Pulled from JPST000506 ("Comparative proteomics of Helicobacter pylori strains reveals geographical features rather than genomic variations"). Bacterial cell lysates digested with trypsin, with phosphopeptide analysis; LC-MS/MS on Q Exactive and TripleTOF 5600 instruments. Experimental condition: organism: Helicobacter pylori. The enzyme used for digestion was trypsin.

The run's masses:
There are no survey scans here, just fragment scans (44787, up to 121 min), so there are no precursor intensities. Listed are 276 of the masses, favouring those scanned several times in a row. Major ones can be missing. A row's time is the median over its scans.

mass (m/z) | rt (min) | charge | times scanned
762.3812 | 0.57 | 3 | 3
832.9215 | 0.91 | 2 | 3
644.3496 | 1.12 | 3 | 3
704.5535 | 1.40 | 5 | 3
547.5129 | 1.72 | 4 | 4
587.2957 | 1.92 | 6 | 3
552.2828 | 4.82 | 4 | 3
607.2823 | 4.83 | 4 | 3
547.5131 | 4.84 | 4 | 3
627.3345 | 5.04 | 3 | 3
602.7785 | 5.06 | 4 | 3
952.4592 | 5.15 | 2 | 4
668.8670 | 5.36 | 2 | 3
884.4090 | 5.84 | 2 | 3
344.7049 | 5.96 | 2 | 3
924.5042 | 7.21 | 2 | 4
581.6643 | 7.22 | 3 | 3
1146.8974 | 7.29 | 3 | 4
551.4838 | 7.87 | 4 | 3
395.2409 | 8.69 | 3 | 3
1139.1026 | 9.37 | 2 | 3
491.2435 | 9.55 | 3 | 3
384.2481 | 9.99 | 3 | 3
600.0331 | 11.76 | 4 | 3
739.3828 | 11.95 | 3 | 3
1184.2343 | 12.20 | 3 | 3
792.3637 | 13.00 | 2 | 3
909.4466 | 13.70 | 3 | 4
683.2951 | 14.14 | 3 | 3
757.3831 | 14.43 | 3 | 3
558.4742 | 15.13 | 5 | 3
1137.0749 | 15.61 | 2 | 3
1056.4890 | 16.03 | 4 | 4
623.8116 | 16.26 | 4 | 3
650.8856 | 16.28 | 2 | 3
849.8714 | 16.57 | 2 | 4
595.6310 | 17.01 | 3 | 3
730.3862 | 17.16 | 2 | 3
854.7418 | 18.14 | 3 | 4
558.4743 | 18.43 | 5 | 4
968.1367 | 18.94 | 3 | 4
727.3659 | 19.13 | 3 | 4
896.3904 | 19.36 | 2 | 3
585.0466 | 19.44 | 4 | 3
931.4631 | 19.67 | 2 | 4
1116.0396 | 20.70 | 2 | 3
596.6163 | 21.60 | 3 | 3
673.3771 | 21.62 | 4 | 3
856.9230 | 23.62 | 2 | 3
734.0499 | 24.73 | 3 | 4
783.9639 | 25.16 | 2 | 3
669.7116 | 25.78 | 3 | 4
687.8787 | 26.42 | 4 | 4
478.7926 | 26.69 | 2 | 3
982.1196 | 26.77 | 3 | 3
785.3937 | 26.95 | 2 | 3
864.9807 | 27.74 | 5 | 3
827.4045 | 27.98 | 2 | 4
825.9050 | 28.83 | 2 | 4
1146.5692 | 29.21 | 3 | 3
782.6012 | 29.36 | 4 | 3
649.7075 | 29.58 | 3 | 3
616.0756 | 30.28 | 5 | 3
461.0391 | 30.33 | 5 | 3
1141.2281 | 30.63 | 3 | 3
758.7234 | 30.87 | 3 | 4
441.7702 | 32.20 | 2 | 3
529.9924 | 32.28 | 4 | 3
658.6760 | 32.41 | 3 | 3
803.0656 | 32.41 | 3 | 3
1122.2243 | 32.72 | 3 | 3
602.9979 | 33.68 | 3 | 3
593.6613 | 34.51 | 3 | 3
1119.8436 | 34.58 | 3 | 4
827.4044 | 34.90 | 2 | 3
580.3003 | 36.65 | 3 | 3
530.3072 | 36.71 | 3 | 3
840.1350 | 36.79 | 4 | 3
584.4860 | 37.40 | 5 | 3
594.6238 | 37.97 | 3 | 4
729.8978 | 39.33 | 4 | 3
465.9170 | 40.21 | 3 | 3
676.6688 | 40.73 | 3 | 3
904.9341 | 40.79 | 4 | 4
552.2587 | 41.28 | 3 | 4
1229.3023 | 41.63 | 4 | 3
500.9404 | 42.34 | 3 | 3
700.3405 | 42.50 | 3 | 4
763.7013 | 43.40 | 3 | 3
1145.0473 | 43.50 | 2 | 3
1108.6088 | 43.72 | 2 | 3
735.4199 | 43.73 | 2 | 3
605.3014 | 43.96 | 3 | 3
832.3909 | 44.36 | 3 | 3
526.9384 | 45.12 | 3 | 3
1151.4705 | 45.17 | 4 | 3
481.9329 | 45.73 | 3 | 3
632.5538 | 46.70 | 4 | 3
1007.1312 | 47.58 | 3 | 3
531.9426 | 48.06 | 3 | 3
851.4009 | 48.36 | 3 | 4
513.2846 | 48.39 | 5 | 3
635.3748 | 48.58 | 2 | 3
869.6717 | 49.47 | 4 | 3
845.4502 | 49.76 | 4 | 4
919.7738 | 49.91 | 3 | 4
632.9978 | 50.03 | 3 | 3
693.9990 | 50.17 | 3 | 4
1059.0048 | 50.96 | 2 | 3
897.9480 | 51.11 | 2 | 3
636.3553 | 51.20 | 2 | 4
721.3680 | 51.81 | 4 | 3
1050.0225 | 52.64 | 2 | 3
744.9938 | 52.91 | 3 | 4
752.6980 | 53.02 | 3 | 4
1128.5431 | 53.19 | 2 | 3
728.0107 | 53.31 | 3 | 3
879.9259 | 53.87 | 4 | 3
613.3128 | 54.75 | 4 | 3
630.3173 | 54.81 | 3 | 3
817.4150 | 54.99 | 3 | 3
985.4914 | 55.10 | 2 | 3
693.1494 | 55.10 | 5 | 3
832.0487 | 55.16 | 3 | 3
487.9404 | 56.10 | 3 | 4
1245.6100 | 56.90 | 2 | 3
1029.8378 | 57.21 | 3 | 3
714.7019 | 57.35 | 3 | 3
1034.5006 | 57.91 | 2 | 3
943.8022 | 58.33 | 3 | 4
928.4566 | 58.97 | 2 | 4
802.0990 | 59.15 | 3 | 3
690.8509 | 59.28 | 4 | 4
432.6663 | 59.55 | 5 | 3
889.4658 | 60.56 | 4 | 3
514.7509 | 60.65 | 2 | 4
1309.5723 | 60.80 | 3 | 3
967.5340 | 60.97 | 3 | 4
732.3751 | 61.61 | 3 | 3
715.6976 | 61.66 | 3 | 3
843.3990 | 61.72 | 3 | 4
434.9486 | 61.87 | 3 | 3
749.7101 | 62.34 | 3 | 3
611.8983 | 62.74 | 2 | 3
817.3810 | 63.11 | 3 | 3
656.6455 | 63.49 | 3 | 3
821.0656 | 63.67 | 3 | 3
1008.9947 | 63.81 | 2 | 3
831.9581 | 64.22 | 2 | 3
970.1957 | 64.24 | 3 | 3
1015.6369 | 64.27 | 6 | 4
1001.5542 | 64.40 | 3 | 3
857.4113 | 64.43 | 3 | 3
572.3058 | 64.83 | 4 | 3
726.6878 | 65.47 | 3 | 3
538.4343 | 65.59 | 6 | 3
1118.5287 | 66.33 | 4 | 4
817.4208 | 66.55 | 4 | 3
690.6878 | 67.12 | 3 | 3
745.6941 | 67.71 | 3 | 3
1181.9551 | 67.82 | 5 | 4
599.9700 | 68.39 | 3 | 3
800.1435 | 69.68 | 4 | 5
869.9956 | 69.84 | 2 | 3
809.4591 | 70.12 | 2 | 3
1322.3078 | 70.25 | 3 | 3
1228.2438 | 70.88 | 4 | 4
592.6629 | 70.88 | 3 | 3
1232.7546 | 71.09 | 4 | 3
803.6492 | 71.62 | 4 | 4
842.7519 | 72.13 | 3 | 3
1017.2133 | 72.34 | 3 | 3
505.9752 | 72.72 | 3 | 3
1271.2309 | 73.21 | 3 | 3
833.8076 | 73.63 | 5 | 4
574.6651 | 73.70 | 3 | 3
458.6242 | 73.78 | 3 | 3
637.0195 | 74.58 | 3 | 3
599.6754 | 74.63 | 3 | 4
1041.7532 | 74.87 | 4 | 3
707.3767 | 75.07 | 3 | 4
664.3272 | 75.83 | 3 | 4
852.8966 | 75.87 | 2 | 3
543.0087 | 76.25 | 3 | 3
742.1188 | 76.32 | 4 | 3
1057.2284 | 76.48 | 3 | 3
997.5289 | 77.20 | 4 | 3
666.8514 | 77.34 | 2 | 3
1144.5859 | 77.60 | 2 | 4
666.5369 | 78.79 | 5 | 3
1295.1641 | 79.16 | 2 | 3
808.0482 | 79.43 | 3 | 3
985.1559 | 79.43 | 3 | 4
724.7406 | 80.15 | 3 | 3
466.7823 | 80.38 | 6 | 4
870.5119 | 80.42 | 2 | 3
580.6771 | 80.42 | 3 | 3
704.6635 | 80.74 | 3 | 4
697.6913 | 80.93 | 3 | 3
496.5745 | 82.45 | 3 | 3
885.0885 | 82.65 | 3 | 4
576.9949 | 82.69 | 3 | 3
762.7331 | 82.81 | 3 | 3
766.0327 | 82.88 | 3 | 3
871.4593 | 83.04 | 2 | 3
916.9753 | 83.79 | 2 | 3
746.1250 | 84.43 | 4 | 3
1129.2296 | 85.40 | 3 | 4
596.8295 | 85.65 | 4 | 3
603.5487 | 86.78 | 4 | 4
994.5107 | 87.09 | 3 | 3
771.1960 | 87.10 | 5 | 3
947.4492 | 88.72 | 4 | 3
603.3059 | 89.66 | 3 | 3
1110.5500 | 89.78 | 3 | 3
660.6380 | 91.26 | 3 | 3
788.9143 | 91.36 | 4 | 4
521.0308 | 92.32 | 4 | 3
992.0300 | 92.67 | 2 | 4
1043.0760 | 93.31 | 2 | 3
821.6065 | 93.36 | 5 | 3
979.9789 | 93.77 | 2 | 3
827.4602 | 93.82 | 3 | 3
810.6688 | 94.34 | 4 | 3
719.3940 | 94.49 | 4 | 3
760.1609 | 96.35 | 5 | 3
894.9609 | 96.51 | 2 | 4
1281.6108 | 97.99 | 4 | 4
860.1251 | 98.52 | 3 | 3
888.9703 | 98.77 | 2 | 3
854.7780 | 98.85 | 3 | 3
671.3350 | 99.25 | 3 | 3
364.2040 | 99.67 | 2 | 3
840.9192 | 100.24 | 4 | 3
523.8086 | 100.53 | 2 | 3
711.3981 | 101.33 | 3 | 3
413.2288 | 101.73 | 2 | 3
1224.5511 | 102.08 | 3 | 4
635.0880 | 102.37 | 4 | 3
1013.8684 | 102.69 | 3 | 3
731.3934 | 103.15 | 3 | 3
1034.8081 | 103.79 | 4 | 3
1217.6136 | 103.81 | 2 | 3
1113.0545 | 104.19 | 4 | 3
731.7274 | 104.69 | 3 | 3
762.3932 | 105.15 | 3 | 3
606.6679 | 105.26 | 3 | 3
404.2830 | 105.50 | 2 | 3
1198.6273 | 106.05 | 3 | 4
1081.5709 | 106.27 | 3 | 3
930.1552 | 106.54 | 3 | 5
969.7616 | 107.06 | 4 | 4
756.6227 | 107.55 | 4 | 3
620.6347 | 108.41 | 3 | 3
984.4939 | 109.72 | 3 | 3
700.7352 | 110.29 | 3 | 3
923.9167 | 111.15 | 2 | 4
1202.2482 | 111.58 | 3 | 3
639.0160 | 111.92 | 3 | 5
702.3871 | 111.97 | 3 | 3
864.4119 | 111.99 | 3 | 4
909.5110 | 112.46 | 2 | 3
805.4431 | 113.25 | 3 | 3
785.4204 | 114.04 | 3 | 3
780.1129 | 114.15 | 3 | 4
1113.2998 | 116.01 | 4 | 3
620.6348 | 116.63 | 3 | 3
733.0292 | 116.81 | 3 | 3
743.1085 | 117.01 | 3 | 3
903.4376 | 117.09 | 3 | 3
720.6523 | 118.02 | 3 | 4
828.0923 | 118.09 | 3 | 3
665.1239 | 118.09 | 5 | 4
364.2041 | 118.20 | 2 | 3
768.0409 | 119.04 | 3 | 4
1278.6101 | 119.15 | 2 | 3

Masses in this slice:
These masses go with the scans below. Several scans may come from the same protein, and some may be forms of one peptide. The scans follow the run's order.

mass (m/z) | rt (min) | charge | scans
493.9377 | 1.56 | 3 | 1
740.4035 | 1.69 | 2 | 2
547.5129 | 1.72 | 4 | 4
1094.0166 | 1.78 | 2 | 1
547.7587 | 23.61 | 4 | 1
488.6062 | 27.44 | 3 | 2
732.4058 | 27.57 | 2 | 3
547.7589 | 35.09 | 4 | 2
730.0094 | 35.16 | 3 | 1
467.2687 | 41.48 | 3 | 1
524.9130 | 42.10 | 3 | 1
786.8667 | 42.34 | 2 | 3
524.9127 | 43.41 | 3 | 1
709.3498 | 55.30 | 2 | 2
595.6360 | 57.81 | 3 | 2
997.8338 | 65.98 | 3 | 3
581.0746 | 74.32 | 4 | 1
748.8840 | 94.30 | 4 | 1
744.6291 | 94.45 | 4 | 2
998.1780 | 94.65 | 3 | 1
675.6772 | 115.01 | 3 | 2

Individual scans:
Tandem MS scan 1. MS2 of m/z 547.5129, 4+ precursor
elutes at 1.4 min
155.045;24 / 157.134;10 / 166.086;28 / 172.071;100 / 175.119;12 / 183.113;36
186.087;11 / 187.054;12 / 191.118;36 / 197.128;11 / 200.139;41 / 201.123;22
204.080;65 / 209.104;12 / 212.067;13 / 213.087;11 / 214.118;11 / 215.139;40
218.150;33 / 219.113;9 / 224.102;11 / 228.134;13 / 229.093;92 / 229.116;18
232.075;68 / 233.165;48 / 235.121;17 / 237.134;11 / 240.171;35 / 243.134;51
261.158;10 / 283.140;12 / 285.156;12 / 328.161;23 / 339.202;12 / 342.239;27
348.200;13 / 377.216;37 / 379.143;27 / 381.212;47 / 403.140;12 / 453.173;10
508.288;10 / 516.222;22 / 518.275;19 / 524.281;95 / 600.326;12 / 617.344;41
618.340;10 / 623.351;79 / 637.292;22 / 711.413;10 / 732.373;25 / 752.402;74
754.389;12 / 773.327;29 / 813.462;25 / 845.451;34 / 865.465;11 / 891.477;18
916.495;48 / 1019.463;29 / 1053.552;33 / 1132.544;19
Top hit: NGGVC(+57.02)AFIDAEHALDVHYAK
Confidence in the match: firm
Source protein: Protein RecA (recA, P42445)
Identified fragments:
b2-NH3: 155.045
b2: 172.071
y2-H2O: 200.139
y2-NH3: 201.123
b3-NH3: 212.067
internal GGV: 214.118
y2: 218.150
b3: 229.093
b4: 328.161
internal C(+57.02)AF: 379.143
y3: 381.212
internal DAEH: 453.173
y4: 518.275
y5: 617.344
y6: 732.373
y7: 845.451
y8: 916.495
y9: 1053.552

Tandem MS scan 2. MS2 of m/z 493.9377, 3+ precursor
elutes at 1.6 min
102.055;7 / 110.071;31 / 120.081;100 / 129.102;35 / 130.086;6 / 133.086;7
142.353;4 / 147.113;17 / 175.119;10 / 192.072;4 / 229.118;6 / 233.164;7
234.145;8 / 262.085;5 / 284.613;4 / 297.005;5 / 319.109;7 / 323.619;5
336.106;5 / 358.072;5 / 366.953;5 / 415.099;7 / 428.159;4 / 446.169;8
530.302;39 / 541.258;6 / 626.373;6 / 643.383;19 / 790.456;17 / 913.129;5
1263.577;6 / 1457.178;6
Top hit: M(+15.99)NTTLIFINQIR
Confidence in the match: good
Source protein: Protein RecA (recA, P42445)
Identified fragments:
F immonium: 120.081
y1: 175.119
b2: 262.085
b4-H2O: 446.169
y4: 530.302
y5: 643.383
y6: 790.456

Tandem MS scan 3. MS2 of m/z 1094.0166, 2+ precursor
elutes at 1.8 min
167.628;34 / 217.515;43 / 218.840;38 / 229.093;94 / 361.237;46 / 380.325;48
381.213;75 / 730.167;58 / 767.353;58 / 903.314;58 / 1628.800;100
Top hit: NGGVC(+57.02)AFIDAEHALDVHYAK
Confidence in the match: tentative
Source protein: Protein RecA (recA, P42445), if the peptide is right
Identified fragments:
b3: 229.093
y3: 381.213
y14: 1628.800

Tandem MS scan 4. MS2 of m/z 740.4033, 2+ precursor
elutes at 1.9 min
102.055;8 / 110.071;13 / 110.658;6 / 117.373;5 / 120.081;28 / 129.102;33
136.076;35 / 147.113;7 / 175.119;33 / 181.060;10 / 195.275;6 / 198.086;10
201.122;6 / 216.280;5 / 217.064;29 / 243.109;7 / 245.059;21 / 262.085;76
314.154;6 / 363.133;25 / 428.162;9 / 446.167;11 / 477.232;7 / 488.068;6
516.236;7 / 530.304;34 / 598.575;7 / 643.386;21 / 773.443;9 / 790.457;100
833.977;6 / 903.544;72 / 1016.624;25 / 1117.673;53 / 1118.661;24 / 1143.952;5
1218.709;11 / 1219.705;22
Same neutral mass as scan 2, in a different charge state and at about the same time. Shared peaks include scan 2's b2, y1, y4, y5 and y6.
Top hit: M(+15.99)NTTLIFINQIR
Confidence in the match: firm
Source protein: Protein RecA (recA, P42445)
Identified fragments:
F immonium: 120.081
y1: 175.119
b2-CH4SO: 198.086
internal NQ: 243.109
b2-NH3: 245.059
b2: 262.085
b3: 363.133
b4-H2O: 446.167
y4: 530.304
y5: 643.386
y6: 790.457
y7: 903.544
y8: 1016.624
y9: 1117.673
y10: 1218.709

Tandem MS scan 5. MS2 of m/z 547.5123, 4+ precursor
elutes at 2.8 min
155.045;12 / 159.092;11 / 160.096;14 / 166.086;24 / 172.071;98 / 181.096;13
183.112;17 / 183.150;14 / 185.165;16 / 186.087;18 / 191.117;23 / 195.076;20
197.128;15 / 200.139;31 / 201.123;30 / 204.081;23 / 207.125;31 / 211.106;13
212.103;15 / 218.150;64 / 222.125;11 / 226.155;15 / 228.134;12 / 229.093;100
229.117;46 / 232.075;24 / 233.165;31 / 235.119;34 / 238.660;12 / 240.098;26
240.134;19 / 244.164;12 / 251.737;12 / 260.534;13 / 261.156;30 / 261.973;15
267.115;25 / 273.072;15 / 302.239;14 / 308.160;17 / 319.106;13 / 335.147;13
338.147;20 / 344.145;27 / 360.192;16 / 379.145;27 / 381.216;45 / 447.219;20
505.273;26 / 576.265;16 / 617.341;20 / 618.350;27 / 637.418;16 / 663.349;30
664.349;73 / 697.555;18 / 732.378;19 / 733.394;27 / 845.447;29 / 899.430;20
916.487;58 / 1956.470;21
The same precursor as scan 1. Recurring here: that scan's b2, b3, y2, y3, y5, y7 and y8.
Top hit: NGGVC(+57.02)AFIDAEHALDVHYAK
Confidence in the match: good
Source protein: Protein RecA (recA, P42445)
Identified fragments:
b2-NH3: 155.045
b2: 172.071
y2-H2O: 200.139
y2-NH3: 201.123
y2: 218.150
b3: 229.093
internal AEH: 338.147
internal C(+57.02)AF: 379.145
y3: 381.216
y5: 617.341
y7: 845.447
y8: 916.487

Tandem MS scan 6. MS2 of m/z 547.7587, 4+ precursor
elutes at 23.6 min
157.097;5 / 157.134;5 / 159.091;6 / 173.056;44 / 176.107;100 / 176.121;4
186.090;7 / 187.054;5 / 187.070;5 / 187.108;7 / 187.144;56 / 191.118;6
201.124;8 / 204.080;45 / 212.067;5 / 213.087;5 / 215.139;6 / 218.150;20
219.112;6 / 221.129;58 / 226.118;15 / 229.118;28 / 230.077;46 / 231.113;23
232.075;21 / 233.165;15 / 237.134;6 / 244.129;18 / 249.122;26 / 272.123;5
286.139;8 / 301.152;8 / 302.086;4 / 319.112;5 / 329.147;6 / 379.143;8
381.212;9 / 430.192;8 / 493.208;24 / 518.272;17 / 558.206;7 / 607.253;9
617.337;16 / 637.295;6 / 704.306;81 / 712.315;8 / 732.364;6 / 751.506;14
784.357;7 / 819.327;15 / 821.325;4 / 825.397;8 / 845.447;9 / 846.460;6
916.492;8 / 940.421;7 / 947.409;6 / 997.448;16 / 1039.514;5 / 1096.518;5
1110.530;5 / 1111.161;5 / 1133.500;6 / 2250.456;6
Compared with scan 1, the neutral mass is about 0.98 Da heavier. Shared peaks include that scan's y2, y3, y4, y5, y6, y7 and y8. Shifted by that mass: scan 1's b2 to 173.056, b3 to 230.077, b4 to 329.147.
Top hit: N(+0.98)GGVC(+57.02)AFIDAEHALDVHYAK
Confidence in the match: good
Source protein: Protein RecA (recA, P42445)
Identified fragments:
b2: 173.056
y2-NH3: 201.124
b3-H2O: 212.067
y2: 218.150
b3: 230.077
a4: 301.152
b4: 329.147
y3: 381.212
y4: 518.272
y5: 617.337
y6: 732.364
y7: 845.447
y8: 916.492

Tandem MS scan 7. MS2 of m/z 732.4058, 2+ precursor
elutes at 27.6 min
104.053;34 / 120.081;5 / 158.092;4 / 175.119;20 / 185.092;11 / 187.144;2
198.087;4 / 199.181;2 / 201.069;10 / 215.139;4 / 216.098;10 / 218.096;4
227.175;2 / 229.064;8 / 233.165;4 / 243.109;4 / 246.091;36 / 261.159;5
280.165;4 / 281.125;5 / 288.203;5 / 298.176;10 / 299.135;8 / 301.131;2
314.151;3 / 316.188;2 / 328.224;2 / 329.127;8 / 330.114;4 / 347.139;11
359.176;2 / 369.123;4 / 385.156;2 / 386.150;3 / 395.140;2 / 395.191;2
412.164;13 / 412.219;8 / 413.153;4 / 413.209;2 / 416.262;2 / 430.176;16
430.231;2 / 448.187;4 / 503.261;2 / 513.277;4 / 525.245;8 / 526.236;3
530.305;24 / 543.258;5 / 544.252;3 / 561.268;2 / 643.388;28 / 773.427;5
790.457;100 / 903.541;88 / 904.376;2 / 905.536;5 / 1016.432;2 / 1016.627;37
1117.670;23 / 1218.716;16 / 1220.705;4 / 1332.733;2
Against scan 2, this peptide measures about 15.99 Da lighter. Recurring here: scan 2's y1, y4, y5 and y6. Moved by the same mass: scan 2's b2 to 246.091.
Top hit: MNTTLIFINQIR
Confidence in the match: firm
Source protein: Protein RecA (recA, P42445)
Identified fragments:
M immonium: 104.053
F immonium: 120.081
y1-NH3: 158.092
y1: 175.119
internal TL-CO: 187.144
internal NT-H2O: 198.087
internal LI-CO: 199.181
internal TL: 215.139
internal NT: 216.098
a2: 218.096
internal LI: 227.175
b2-NH3: 229.064
internal IF-CO: 233.165
internal NQ: 243.109
b2: 246.091
internal IF: 261.159
y2: 288.203
internal TTL-H2O: 298.176
internal TTL: 316.188
internal TLI: 328.224
b3-H2O: 329.127
b3-NH3: 330.114
b3: 347.139
y3: 416.262
b4-H2O: 430.176
internal NTTL: 430.231
b4: 448.187
internal FINQ: 503.261
y4-NH3: 513.277
y4: 530.305
b5-H2O: 543.258
b5: 561.268
y5: 643.388
y6-NH3: 773.427
y6: 790.457
y7: 903.541
y8: 1016.627
y9: 1117.670
y10: 1218.716

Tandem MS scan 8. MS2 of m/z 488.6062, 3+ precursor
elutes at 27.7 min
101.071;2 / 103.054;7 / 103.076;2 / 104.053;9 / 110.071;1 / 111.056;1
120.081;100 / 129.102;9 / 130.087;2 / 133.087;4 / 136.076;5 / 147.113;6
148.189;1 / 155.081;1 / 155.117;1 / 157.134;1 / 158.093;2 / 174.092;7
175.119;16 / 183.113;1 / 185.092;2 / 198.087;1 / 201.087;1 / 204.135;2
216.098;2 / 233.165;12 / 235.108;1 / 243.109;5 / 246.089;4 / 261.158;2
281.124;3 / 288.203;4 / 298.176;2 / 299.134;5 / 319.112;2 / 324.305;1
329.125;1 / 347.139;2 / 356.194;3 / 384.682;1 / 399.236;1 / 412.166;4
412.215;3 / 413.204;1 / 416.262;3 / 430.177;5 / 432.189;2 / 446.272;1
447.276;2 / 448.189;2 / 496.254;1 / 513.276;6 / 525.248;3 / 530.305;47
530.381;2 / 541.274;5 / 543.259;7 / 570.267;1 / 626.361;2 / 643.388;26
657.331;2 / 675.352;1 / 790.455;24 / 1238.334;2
Same neutral mass as scan 7, in a different charge state and at about the same time. Shared peaks include scan 7's b3, b4, y1, y2, y3, y4, y5 and y6.
Top hit: MNTTLIFINQIR
Confidence in the match: firm
Source protein: Protein RecA (recA, P42445)
Identified fragments:
Q immonium: 101.071
M immonium: 104.053
F immonium: 120.081
y1-NH3: 158.093
y1: 175.119
internal NT-H2O: 198.087
internal NT: 216.098
internal IF-CO: 233.165
internal NQ: 243.109
b2: 246.089
internal IF: 261.158
y2: 288.203
b3-H2O: 329.125
b3: 347.139
internal INQ: 356.194
y3-NH3: 399.236
y3: 416.262
b4-H2O: 430.177
b4: 448.189
y4-NH3: 513.276
y4: 530.305
b5-H2O: 543.259
y5-NH3: 626.361
y5: 643.388
b6-NH3: 657.331
y6: 790.455

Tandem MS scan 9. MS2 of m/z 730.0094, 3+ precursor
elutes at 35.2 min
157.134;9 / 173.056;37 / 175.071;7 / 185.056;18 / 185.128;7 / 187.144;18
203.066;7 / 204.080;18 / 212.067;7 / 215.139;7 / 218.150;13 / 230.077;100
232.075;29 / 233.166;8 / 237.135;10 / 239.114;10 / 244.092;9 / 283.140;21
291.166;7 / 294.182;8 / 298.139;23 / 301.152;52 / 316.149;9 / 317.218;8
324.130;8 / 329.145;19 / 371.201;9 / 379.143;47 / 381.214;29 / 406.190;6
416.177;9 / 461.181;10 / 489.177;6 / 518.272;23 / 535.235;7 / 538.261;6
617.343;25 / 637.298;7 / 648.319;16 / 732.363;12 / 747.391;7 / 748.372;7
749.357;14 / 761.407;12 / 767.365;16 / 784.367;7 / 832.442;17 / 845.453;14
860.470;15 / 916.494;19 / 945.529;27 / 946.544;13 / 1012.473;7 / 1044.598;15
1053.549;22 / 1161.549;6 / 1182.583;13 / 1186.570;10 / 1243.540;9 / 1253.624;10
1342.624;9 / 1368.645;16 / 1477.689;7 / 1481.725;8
Same neutral mass as scan 6, at another charge, but 12 min later. The peaks in common include scan 6's b4, y2, y3, y4, y5, y6, y7 and y8.
Top hit: N(+0.98)GGVC(+57.02)AFIDAEHALDVHYAK
Confidence in the match: good
Source protein: Protein RecA (recA, P42445)
Identified fragments:
b2: 173.056
b3-H2O: 212.067
y2: 218.150
b3: 230.077
a4: 301.152
b4: 329.145
internal C(+57.02)AF: 379.143
y3: 381.214
a5: 461.181
b5: 489.177
y4: 518.272
y5: 617.343
y6: 732.363
y7: 845.453
y8: 916.494
y9: 1053.549
y10: 1182.583
y11: 1253.624
y12: 1368.645
y13: 1481.725

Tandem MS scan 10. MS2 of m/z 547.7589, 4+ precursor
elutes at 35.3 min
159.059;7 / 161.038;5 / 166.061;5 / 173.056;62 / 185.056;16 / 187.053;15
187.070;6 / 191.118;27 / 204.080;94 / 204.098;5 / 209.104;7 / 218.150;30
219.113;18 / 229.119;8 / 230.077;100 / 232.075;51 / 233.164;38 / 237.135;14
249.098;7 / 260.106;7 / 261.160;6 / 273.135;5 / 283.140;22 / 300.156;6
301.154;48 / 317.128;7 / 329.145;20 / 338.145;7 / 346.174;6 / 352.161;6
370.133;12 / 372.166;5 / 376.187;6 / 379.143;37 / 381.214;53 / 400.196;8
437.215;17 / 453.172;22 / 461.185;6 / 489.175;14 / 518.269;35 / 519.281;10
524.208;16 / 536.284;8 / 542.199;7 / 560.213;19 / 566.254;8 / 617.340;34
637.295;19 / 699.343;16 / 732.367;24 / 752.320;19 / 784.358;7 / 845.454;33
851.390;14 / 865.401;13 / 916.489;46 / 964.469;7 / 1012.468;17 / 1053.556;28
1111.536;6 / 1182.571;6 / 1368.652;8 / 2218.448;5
The same neutral mass as scan 9, at another charge and at about the same time. The peaks in common include that scan's y3, y4, y5, y6, y7, y8, y9 and y12.
Top hit: N(+0.98)GGVC(+57.02)AFIDAEHALDVHYAK
Confidence in the match: firm
Source protein: Protein RecA (recA, P42445)
Identified fragments:
b2: 173.056
internal DA: 187.070
internal AF-CO: 191.118
internal C(+57.02)A-CO: 204.080
internal HA: 209.104
y2: 218.150
internal AF: 219.113
internal ID: 229.119
b3: 230.077
internal C(+57.02)A: 232.075
internal FI-CO: 233.164
internal VH: 237.135
internal VC(+57.02): 260.106
internal FI: 261.160
internal IDA: 300.156
internal GVC(+57.02): 317.128
b4: 329.145
internal AEH: 338.145
internal DVH: 352.161
internal HYA: 372.166
internal FID: 376.187
internal C(+57.02)AF: 379.143
y3: 381.214
internal VHY: 400.196
internal HALD: 437.215
internal DAEH: 453.172
b5: 489.175
y4: 518.269
b6-H2O: 542.199
b6: 560.213
y5: 617.340
y6: 732.367
y7: 845.454
y8: 916.489
y9: 1053.556
y12: 1368.652

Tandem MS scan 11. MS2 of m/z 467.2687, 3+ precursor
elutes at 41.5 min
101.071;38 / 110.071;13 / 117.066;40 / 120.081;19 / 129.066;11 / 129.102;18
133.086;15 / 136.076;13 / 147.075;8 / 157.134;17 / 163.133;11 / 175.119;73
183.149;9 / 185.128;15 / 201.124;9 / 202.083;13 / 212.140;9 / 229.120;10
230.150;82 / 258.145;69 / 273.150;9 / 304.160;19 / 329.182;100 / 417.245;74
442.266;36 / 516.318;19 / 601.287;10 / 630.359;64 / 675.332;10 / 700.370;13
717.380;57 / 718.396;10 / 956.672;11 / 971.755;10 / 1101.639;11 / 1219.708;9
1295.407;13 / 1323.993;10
Top hit: (+57.02)-SLALQLSNVLER
Confidence in the match: fair
Source protein: Neuraminyllactose-binding hemagglutinin (F7218_05985, A0A7K1P149), if the peptide is right
Identified fragments:
Q immonium: 101.071
a1: 117.066
internal LA-CO: 157.134
y1: 175.119
internal LA: 185.128
internal LS: 201.124
internal SN: 202.083
a2: 230.150
b2: 258.145
y2: 304.160
b3: 329.182
y3: 417.245
b4: 442.266
y4: 516.318
y5: 630.359

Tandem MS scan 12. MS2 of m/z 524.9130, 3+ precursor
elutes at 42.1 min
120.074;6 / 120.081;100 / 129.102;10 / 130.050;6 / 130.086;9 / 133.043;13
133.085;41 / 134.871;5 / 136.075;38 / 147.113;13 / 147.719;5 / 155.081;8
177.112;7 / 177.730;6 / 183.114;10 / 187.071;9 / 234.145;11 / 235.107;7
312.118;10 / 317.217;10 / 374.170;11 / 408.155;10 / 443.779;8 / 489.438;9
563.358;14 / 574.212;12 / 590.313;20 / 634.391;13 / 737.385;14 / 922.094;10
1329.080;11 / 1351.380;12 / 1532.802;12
Top hit: EAEFDIMFGEGISK
Confidence in the match: good
Source protein: Protein RecA (recA, P42445)
Identified fragments:
F immonium: 120.081
y1-H2O: 129.102
y1-NH3: 130.086
y1: 147.113
y2: 234.145
b3-H2O: 312.118
b5-H2O: 574.212
y6: 590.313
y7: 737.385

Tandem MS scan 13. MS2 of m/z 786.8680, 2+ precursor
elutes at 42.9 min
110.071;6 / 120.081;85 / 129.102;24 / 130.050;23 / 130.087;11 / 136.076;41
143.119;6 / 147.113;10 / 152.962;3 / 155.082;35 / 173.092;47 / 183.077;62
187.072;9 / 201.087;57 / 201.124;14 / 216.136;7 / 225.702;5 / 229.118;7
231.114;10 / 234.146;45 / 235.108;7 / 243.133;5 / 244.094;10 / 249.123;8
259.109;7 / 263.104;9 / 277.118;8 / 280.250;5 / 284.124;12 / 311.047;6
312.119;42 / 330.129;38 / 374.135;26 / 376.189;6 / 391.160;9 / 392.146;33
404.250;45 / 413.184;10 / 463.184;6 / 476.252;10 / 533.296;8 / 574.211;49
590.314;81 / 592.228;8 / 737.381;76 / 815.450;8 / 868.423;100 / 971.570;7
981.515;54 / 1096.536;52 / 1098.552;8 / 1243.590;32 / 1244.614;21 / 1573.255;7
Same neutral mass as scan 12, in a different charge state. The peaks in common include that scan's y1, y2, y6 and y7.
Top hit: EAEFDIMFGEGISK
Confidence in the match: firm
Source protein: Protein RecA (recA, P42445)
Identified fragments:
F immonium: 120.081
y1-H2O: 129.102
y1-NH3: 130.087
y1: 147.113
a2: 173.092
b2-H2O: 183.077
internal GE: 187.072
b2: 201.087
internal IS: 201.124
y2-H2O: 216.136
internal DI: 229.118
y2: 234.146
internal FD-CO: 235.108
internal GEG: 244.094
internal EF-CO: 249.123
internal EF-H2O: 259.109
internal FD: 263.104
internal EF: 277.118
b3-H2O: 312.119
b3: 330.129
internal EFD-H2O: 374.135
internal FDI: 376.189
internal FGEG: 391.160
internal EFD: 392.146
y4: 404.250
internal AEFD: 463.184
y5: 533.296
b5-H2O: 574.211
y6: 590.314
b5: 592.228
y7: 737.381
y8: 868.423
y9: 981.515
y10: 1096.536
y11: 1243.590

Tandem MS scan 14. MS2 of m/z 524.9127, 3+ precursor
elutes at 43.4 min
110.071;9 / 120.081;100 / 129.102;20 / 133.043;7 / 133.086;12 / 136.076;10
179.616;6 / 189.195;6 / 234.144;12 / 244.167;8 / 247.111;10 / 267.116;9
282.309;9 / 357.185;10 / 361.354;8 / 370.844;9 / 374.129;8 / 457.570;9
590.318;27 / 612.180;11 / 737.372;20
Same precursor as scan 12. The peaks in common include scan 12's y2, y6 and y7.
Top hit: EAEFDIMFGEGISK
Confidence in the match: tentative
Source protein: Protein RecA (recA, P42445), if the peptide is right
Identified fragments:
F immonium: 120.081
y1-H2O: 129.102
y2: 234.144
y6: 590.318
y7: 737.372

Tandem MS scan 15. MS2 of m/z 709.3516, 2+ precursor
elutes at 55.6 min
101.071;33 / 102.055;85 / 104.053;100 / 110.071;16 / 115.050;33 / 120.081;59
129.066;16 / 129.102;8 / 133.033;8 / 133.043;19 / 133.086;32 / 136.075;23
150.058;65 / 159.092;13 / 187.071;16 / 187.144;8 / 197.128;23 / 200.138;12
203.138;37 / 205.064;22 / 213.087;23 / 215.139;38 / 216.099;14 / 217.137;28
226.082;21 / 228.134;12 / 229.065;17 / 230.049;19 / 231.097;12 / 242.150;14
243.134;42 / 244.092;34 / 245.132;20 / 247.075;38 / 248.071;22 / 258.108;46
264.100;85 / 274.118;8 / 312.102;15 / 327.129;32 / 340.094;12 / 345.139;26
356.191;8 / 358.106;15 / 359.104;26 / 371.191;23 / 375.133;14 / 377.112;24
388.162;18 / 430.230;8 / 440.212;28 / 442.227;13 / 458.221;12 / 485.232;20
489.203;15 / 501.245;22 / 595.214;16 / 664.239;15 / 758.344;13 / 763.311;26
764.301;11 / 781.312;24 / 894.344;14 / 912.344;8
Top hit: GGETLSWNLQEIA
Confidence in the match: speculative
Other possibilities: GGETLSWNIQEIA (speculative)
Leucine and isoleucine cannot be told apart here.
Source protein: Dihydroorotase (pyrC, P56465), if the peptide is right
Identified fragments, taking the likeliest candidate:
Q immonium: 101.071
E immonium: 102.055
b2: 115.050
W immonium: 159.092
y2: 203.138
a3: 216.099
b3-H2O: 226.082
b3: 244.092
b4-H2O: 327.129
b4: 345.139
a5: 430.230
b5-H2O: 440.212
y4-H2O: 442.227
b5: 458.221

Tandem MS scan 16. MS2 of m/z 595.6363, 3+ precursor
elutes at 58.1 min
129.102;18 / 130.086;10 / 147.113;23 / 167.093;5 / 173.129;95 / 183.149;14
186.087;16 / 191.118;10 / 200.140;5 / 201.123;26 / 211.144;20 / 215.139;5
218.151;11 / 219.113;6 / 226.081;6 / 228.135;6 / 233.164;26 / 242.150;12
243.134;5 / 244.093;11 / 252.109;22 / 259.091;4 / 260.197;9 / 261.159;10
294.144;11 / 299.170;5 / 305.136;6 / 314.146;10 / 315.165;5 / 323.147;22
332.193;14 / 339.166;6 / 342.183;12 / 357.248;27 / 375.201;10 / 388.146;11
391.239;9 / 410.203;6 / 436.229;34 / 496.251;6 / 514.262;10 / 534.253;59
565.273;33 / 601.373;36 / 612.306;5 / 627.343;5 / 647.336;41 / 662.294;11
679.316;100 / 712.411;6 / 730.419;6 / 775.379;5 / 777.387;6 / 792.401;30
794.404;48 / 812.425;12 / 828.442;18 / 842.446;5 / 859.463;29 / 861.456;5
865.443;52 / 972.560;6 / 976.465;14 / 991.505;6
Top hit: HNALENLQAFISDNAK
Confidence in the match: firm
Source protein: Dihydroorotase (pyrC, P56465)
Identified fragments:
y1-H2O: 129.102
y1-NH3: 130.086
y1: 147.113
internal NA: 186.087
internal AF-CO: 191.118
y2-H2O: 200.140
y2-NH3: 201.123
internal LE-CO: 215.139
y2: 218.151
internal AF: 219.113
internal EN-H2O: 226.081
internal NL: 228.135
internal FI-CO: 233.164
internal LQ: 242.150
internal LE: 243.134
internal EN: 244.093
b2: 252.109
internal FI: 261.159
internal NAL: 299.170
b3-H2O: 305.136
y3-NH3: 315.165
b3: 323.147
y3: 332.193
internal SDNA: 388.146
b4: 436.229
b9(2+): 496.251
y5: 534.253
b5: 565.273
y6: 647.336
b6-NH3: 662.294
b6: 679.316
b7-NH3: 775.379
y7-NH3: 777.387
b7: 792.401
y7: 794.404
y8: 865.443
y9-NH3: 976.465
b9: 991.505

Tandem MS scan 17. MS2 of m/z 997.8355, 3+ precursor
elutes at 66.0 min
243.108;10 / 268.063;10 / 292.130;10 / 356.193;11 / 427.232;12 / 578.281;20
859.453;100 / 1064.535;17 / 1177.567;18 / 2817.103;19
Top hit: LNQAYQIIQTALNQSQGGGM(+15.99)PALNDTTK
Confidence in the match: tentative
Source protein: Outer membrane protein (omp29, A0A7G1HM45), if the peptide is right
Identified fragments:
internal NQ: 243.108
internal YQ: 292.130
b3: 356.193
b4: 427.232
y5: 578.281
y8: 859.453
y12: 1177.567

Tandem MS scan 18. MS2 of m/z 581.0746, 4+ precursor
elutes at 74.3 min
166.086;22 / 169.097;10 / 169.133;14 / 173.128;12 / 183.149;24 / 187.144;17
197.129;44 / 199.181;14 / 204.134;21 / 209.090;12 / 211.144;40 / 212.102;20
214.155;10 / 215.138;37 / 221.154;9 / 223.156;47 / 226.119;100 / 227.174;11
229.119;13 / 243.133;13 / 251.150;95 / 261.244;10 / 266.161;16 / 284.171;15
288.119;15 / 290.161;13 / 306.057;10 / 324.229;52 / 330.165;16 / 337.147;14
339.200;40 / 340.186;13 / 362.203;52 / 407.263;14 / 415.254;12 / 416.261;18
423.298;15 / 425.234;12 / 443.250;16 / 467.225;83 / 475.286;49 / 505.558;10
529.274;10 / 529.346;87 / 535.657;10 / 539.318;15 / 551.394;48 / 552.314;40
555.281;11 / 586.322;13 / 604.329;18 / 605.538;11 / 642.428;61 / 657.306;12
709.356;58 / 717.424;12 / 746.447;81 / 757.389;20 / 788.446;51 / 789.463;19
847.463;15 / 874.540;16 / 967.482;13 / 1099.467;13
Top hit: HLSELEPQITDALKPLEFIK
Confidence in the match: good
Source protein: Ribosomal RNA small subunit methyltransferase G (rsmG, A0AAE7P8B5)
Identified fragments:
y3(2+): 204.134
a2: 223.156
b2: 251.150
internal TDA: 288.119
internal LSE: 330.165
internal PQI: 339.200
internal LEP: 340.186
y3: 407.263
internal LSEL: 443.250
b4: 467.225
internal PQITD: 555.281
b6: 709.356
y6: 746.447
y7: 874.540

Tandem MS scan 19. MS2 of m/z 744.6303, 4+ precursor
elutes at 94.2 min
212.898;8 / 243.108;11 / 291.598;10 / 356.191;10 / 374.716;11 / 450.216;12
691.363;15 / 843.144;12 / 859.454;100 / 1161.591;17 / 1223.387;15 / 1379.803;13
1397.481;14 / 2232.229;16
Top hit: LNQAYQIIQTALNQSQGGGMPALNDTTK
Confidence in the match: tentative
Source protein: Outer membrane protein (omp29, A0A7G1HM45), if the peptide is right
Identified fragments:
internal NQ: 243.108
b3: 356.191
y6: 691.363
y8: 859.454

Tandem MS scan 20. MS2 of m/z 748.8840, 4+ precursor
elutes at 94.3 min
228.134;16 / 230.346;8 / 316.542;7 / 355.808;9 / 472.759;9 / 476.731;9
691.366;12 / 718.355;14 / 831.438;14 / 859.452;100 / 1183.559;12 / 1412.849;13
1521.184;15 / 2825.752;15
Top hit: LNQAYQIIQTALNQSQGGGM(+15.99)PALNDTTK isolated at M+1
Confidence in the match: tentative
Source protein: Outer membrane protein (omp29, A0A7G1HM45), if the peptide is right
Identified fragments:
b2: 228.134
y6: 691.366
b6: 718.355
b7: 831.438
y8: 859.452

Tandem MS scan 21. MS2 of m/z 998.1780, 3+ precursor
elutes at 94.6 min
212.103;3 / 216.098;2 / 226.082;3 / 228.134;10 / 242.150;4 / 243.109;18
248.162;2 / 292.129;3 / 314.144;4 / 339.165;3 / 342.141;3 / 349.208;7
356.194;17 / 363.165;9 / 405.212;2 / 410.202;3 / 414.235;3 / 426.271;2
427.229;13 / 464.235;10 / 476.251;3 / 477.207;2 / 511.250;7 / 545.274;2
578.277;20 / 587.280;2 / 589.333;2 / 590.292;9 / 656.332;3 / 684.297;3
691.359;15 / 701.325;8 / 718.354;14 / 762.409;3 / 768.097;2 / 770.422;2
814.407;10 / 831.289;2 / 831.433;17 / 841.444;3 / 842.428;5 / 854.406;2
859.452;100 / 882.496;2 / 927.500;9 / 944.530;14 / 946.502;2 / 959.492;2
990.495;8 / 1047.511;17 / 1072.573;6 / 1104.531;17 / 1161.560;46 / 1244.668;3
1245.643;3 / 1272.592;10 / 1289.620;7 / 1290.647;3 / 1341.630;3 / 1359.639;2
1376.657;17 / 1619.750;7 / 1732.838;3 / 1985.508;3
Top hit: LNQAYQIIQTALNQSQGGGM(+15.99)PALNDTTK isolated at M+1
Confidence in the match: fair
Other possibilities: LNQAYQIIQTALN(+0.98)QSQGGGM(+15.99)PALNDTTK (speculative)
The extra dalton could be deamidation or an isotope peak.
Source protein: Outer membrane protein (omp29, A0A7G1HM45)
Identified fragments, taking the likeliest candidate:
internal QS: 216.098
b2: 228.134
internal QI: 242.150
internal NQ: 243.109
y2: 248.162
internal YQ: 292.129
internal NQA: 314.144
b3-NH3: 339.165
y3: 349.208
b3: 356.194
internal QAY: 363.165
internal YQI: 405.212
b4-NH3: 410.202
internal IQTA: 414.235
b4: 427.229
y4: 464.235
internal AYQI: 476.251
internal NQAY: 477.207
internal PALND: 511.250
y5: 578.277
b5: 590.292
y6: 691.359
b6-NH3: 701.325
b6: 718.354
y7: 762.409
b7-NH3: 814.407
b7: 831.433
y8-H2O: 841.444
y8-NH3: 842.428
y8: 859.452
b8-NH3: 927.500
b8: 944.530
b9: 1072.573
b11: 1244.668

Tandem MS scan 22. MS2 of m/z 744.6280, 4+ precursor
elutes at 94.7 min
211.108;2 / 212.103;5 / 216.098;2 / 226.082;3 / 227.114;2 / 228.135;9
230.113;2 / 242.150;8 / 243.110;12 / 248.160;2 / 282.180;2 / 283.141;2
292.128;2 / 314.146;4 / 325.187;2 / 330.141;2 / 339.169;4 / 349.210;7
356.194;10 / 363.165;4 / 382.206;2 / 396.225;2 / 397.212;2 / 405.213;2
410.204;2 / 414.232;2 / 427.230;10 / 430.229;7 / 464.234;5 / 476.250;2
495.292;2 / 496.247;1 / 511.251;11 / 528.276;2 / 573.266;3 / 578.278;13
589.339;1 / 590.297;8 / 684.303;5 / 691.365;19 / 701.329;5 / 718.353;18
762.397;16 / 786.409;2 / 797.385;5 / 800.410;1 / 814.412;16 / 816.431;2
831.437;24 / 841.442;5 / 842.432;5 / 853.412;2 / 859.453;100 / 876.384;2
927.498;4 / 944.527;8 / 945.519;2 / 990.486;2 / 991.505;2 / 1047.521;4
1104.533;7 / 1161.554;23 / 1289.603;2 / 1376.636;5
Top hit: LNQAYQIIQTALNQSQGGGMPALNDTTK
Confidence in the match: firm
Source protein: Outer membrane protein (omp29, A0A7G1HM45)
Identified fragments:
b2-NH3: 211.108
internal QT-H2O: 212.103
internal QS: 216.098
b2: 228.135
internal QT: 230.113
internal QI: 242.150
internal NQ: 243.110
y2: 248.160
internal PAL: 282.180
internal YQ: 292.128
internal NQA: 314.146
internal NQS: 330.141
b3-NH3: 339.169
y3: 349.210
b3: 356.194
internal QAY: 363.165
internal PALN: 396.225
internal YQI: 405.213
b4-NH3: 410.204
internal IQTA: 414.232
b4: 427.230
y8(2+): 430.229
y4: 464.234
internal AYQI: 476.250
internal PALND: 511.251
b5-NH3: 573.266
y5: 578.278
b5: 590.297
y6: 691.365
b6-NH3: 701.329
b6: 718.353
y7: 762.397
b7-NH3: 814.412
b7: 831.437
y8-H2O: 841.442
y8-NH3: 842.432
y8: 859.453
b8-NH3: 927.498
b8: 944.527
y9: 990.486
y10: 1047.521
y11: 1104.533
y12: 1161.554
y13: 1289.603
y14: 1376.636

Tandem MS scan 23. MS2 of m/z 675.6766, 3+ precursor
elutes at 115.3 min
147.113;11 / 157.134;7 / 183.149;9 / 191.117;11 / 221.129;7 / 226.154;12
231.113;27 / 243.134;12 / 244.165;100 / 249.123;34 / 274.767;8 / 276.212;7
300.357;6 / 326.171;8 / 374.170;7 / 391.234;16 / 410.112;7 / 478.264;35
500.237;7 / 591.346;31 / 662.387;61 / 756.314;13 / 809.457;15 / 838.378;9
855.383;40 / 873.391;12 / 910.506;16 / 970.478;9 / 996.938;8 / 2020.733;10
Top hit: EFLC(+57.02)HSVLETFALSFPK
Confidence in the match: firm
Source protein: Dihydroorotase (pyrC, P56465)
Identified fragments:
y1: 147.113
y2-H2O: 226.154
internal LE: 243.134
y2: 244.165
a2: 249.123
y3: 391.234
y4: 478.264
y5: 591.346
y6: 662.387
b6-H2O: 756.314
y7: 809.457
b7-H2O: 855.383
b7: 873.391
y8: 910.506

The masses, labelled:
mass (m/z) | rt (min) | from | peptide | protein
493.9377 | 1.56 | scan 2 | M(+15.99)NTTLIFINQIR | recA
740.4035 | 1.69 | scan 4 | M(+15.99)NTTLIFINQIR | recA
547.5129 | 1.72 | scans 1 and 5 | NGGVC(+57.02)AFIDAEHALDVHYAK | recA
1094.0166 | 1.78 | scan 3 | NGGVC(+57.02)AFIDAEHALDVHYAK (uncertain) | recA, if the peptide is right
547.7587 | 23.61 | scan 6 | N(+0.98)GGVC(+57.02)AFIDAEHALDVHYAK | recA
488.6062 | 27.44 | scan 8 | MNTTLIFINQIR | recA
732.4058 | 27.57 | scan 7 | MNTTLIFINQIR | recA
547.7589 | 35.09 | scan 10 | N(+0.98)GGVC(+57.02)AFIDAEHALDVHYAK | recA
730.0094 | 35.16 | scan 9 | N(+0.98)GGVC(+57.02)AFIDAEHALDVHYAK | recA
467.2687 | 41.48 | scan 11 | (+57.02)-SLALQLSNVLER (uncertain) | Neuraminyllactose-binding hemagglutinin (A0A7K1P149), if the peptide is right
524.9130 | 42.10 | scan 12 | EAEFDIMFGEGISK | recA
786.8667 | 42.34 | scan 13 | EAEFDIMFGEGISK | recA
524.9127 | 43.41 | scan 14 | EAEFDIMFGEGISK (uncertain) | recA, if the peptide is right
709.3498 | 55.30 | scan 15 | GGETLSWNLQEIA (only a guess) | pyrC, if the peptide is right
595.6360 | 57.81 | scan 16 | HNALENLQAFISDNAK | pyrC
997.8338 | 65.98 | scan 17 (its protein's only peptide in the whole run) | LNQAYQIIQTALNQSQGGGM(+15.99)PALNDTTK (uncertain) | omp29, if the peptide is right (rests on one peptide)
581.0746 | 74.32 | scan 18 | HLSELEPQITDALKPLEFIK | rsmG
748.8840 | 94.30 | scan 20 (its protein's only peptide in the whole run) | LNQAYQIIQTALNQSQGGGM(+15.99)PALNDTTK isolated at M+1 (uncertain) | omp29, if the peptide is right (rests on one peptide)
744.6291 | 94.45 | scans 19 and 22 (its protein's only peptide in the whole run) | LNQAYQIIQTALNQSQGGGMPALNDTTK | omp29 (rests on one peptide)
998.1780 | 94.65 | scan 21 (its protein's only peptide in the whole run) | LNQAYQIIQTALNQSQGGGM(+15.99)PALNDTTK isolated at M+1 (uncertain) | omp29 (rests on one peptide)
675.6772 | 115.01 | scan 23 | EFLC(+57.02)HSVLETFALSFPK | pyrC

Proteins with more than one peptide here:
- Scans 1, 2, 4, 5, 6, 7, 8, 9, 10, 12 and 13: 3 peptides of Protein RecA (recA, P42445). These scans cover residues 87-106, 186-197 and 259-272 of its 347 residues. Scans 3 and 14 may belong here too.
- Scans 16 and 23: 2 peptides of Dihydroorotase (pyrC, P56465). These scans cover residues 144-160 and 274-289 of its 339 residues. Scan 15 may belong here too.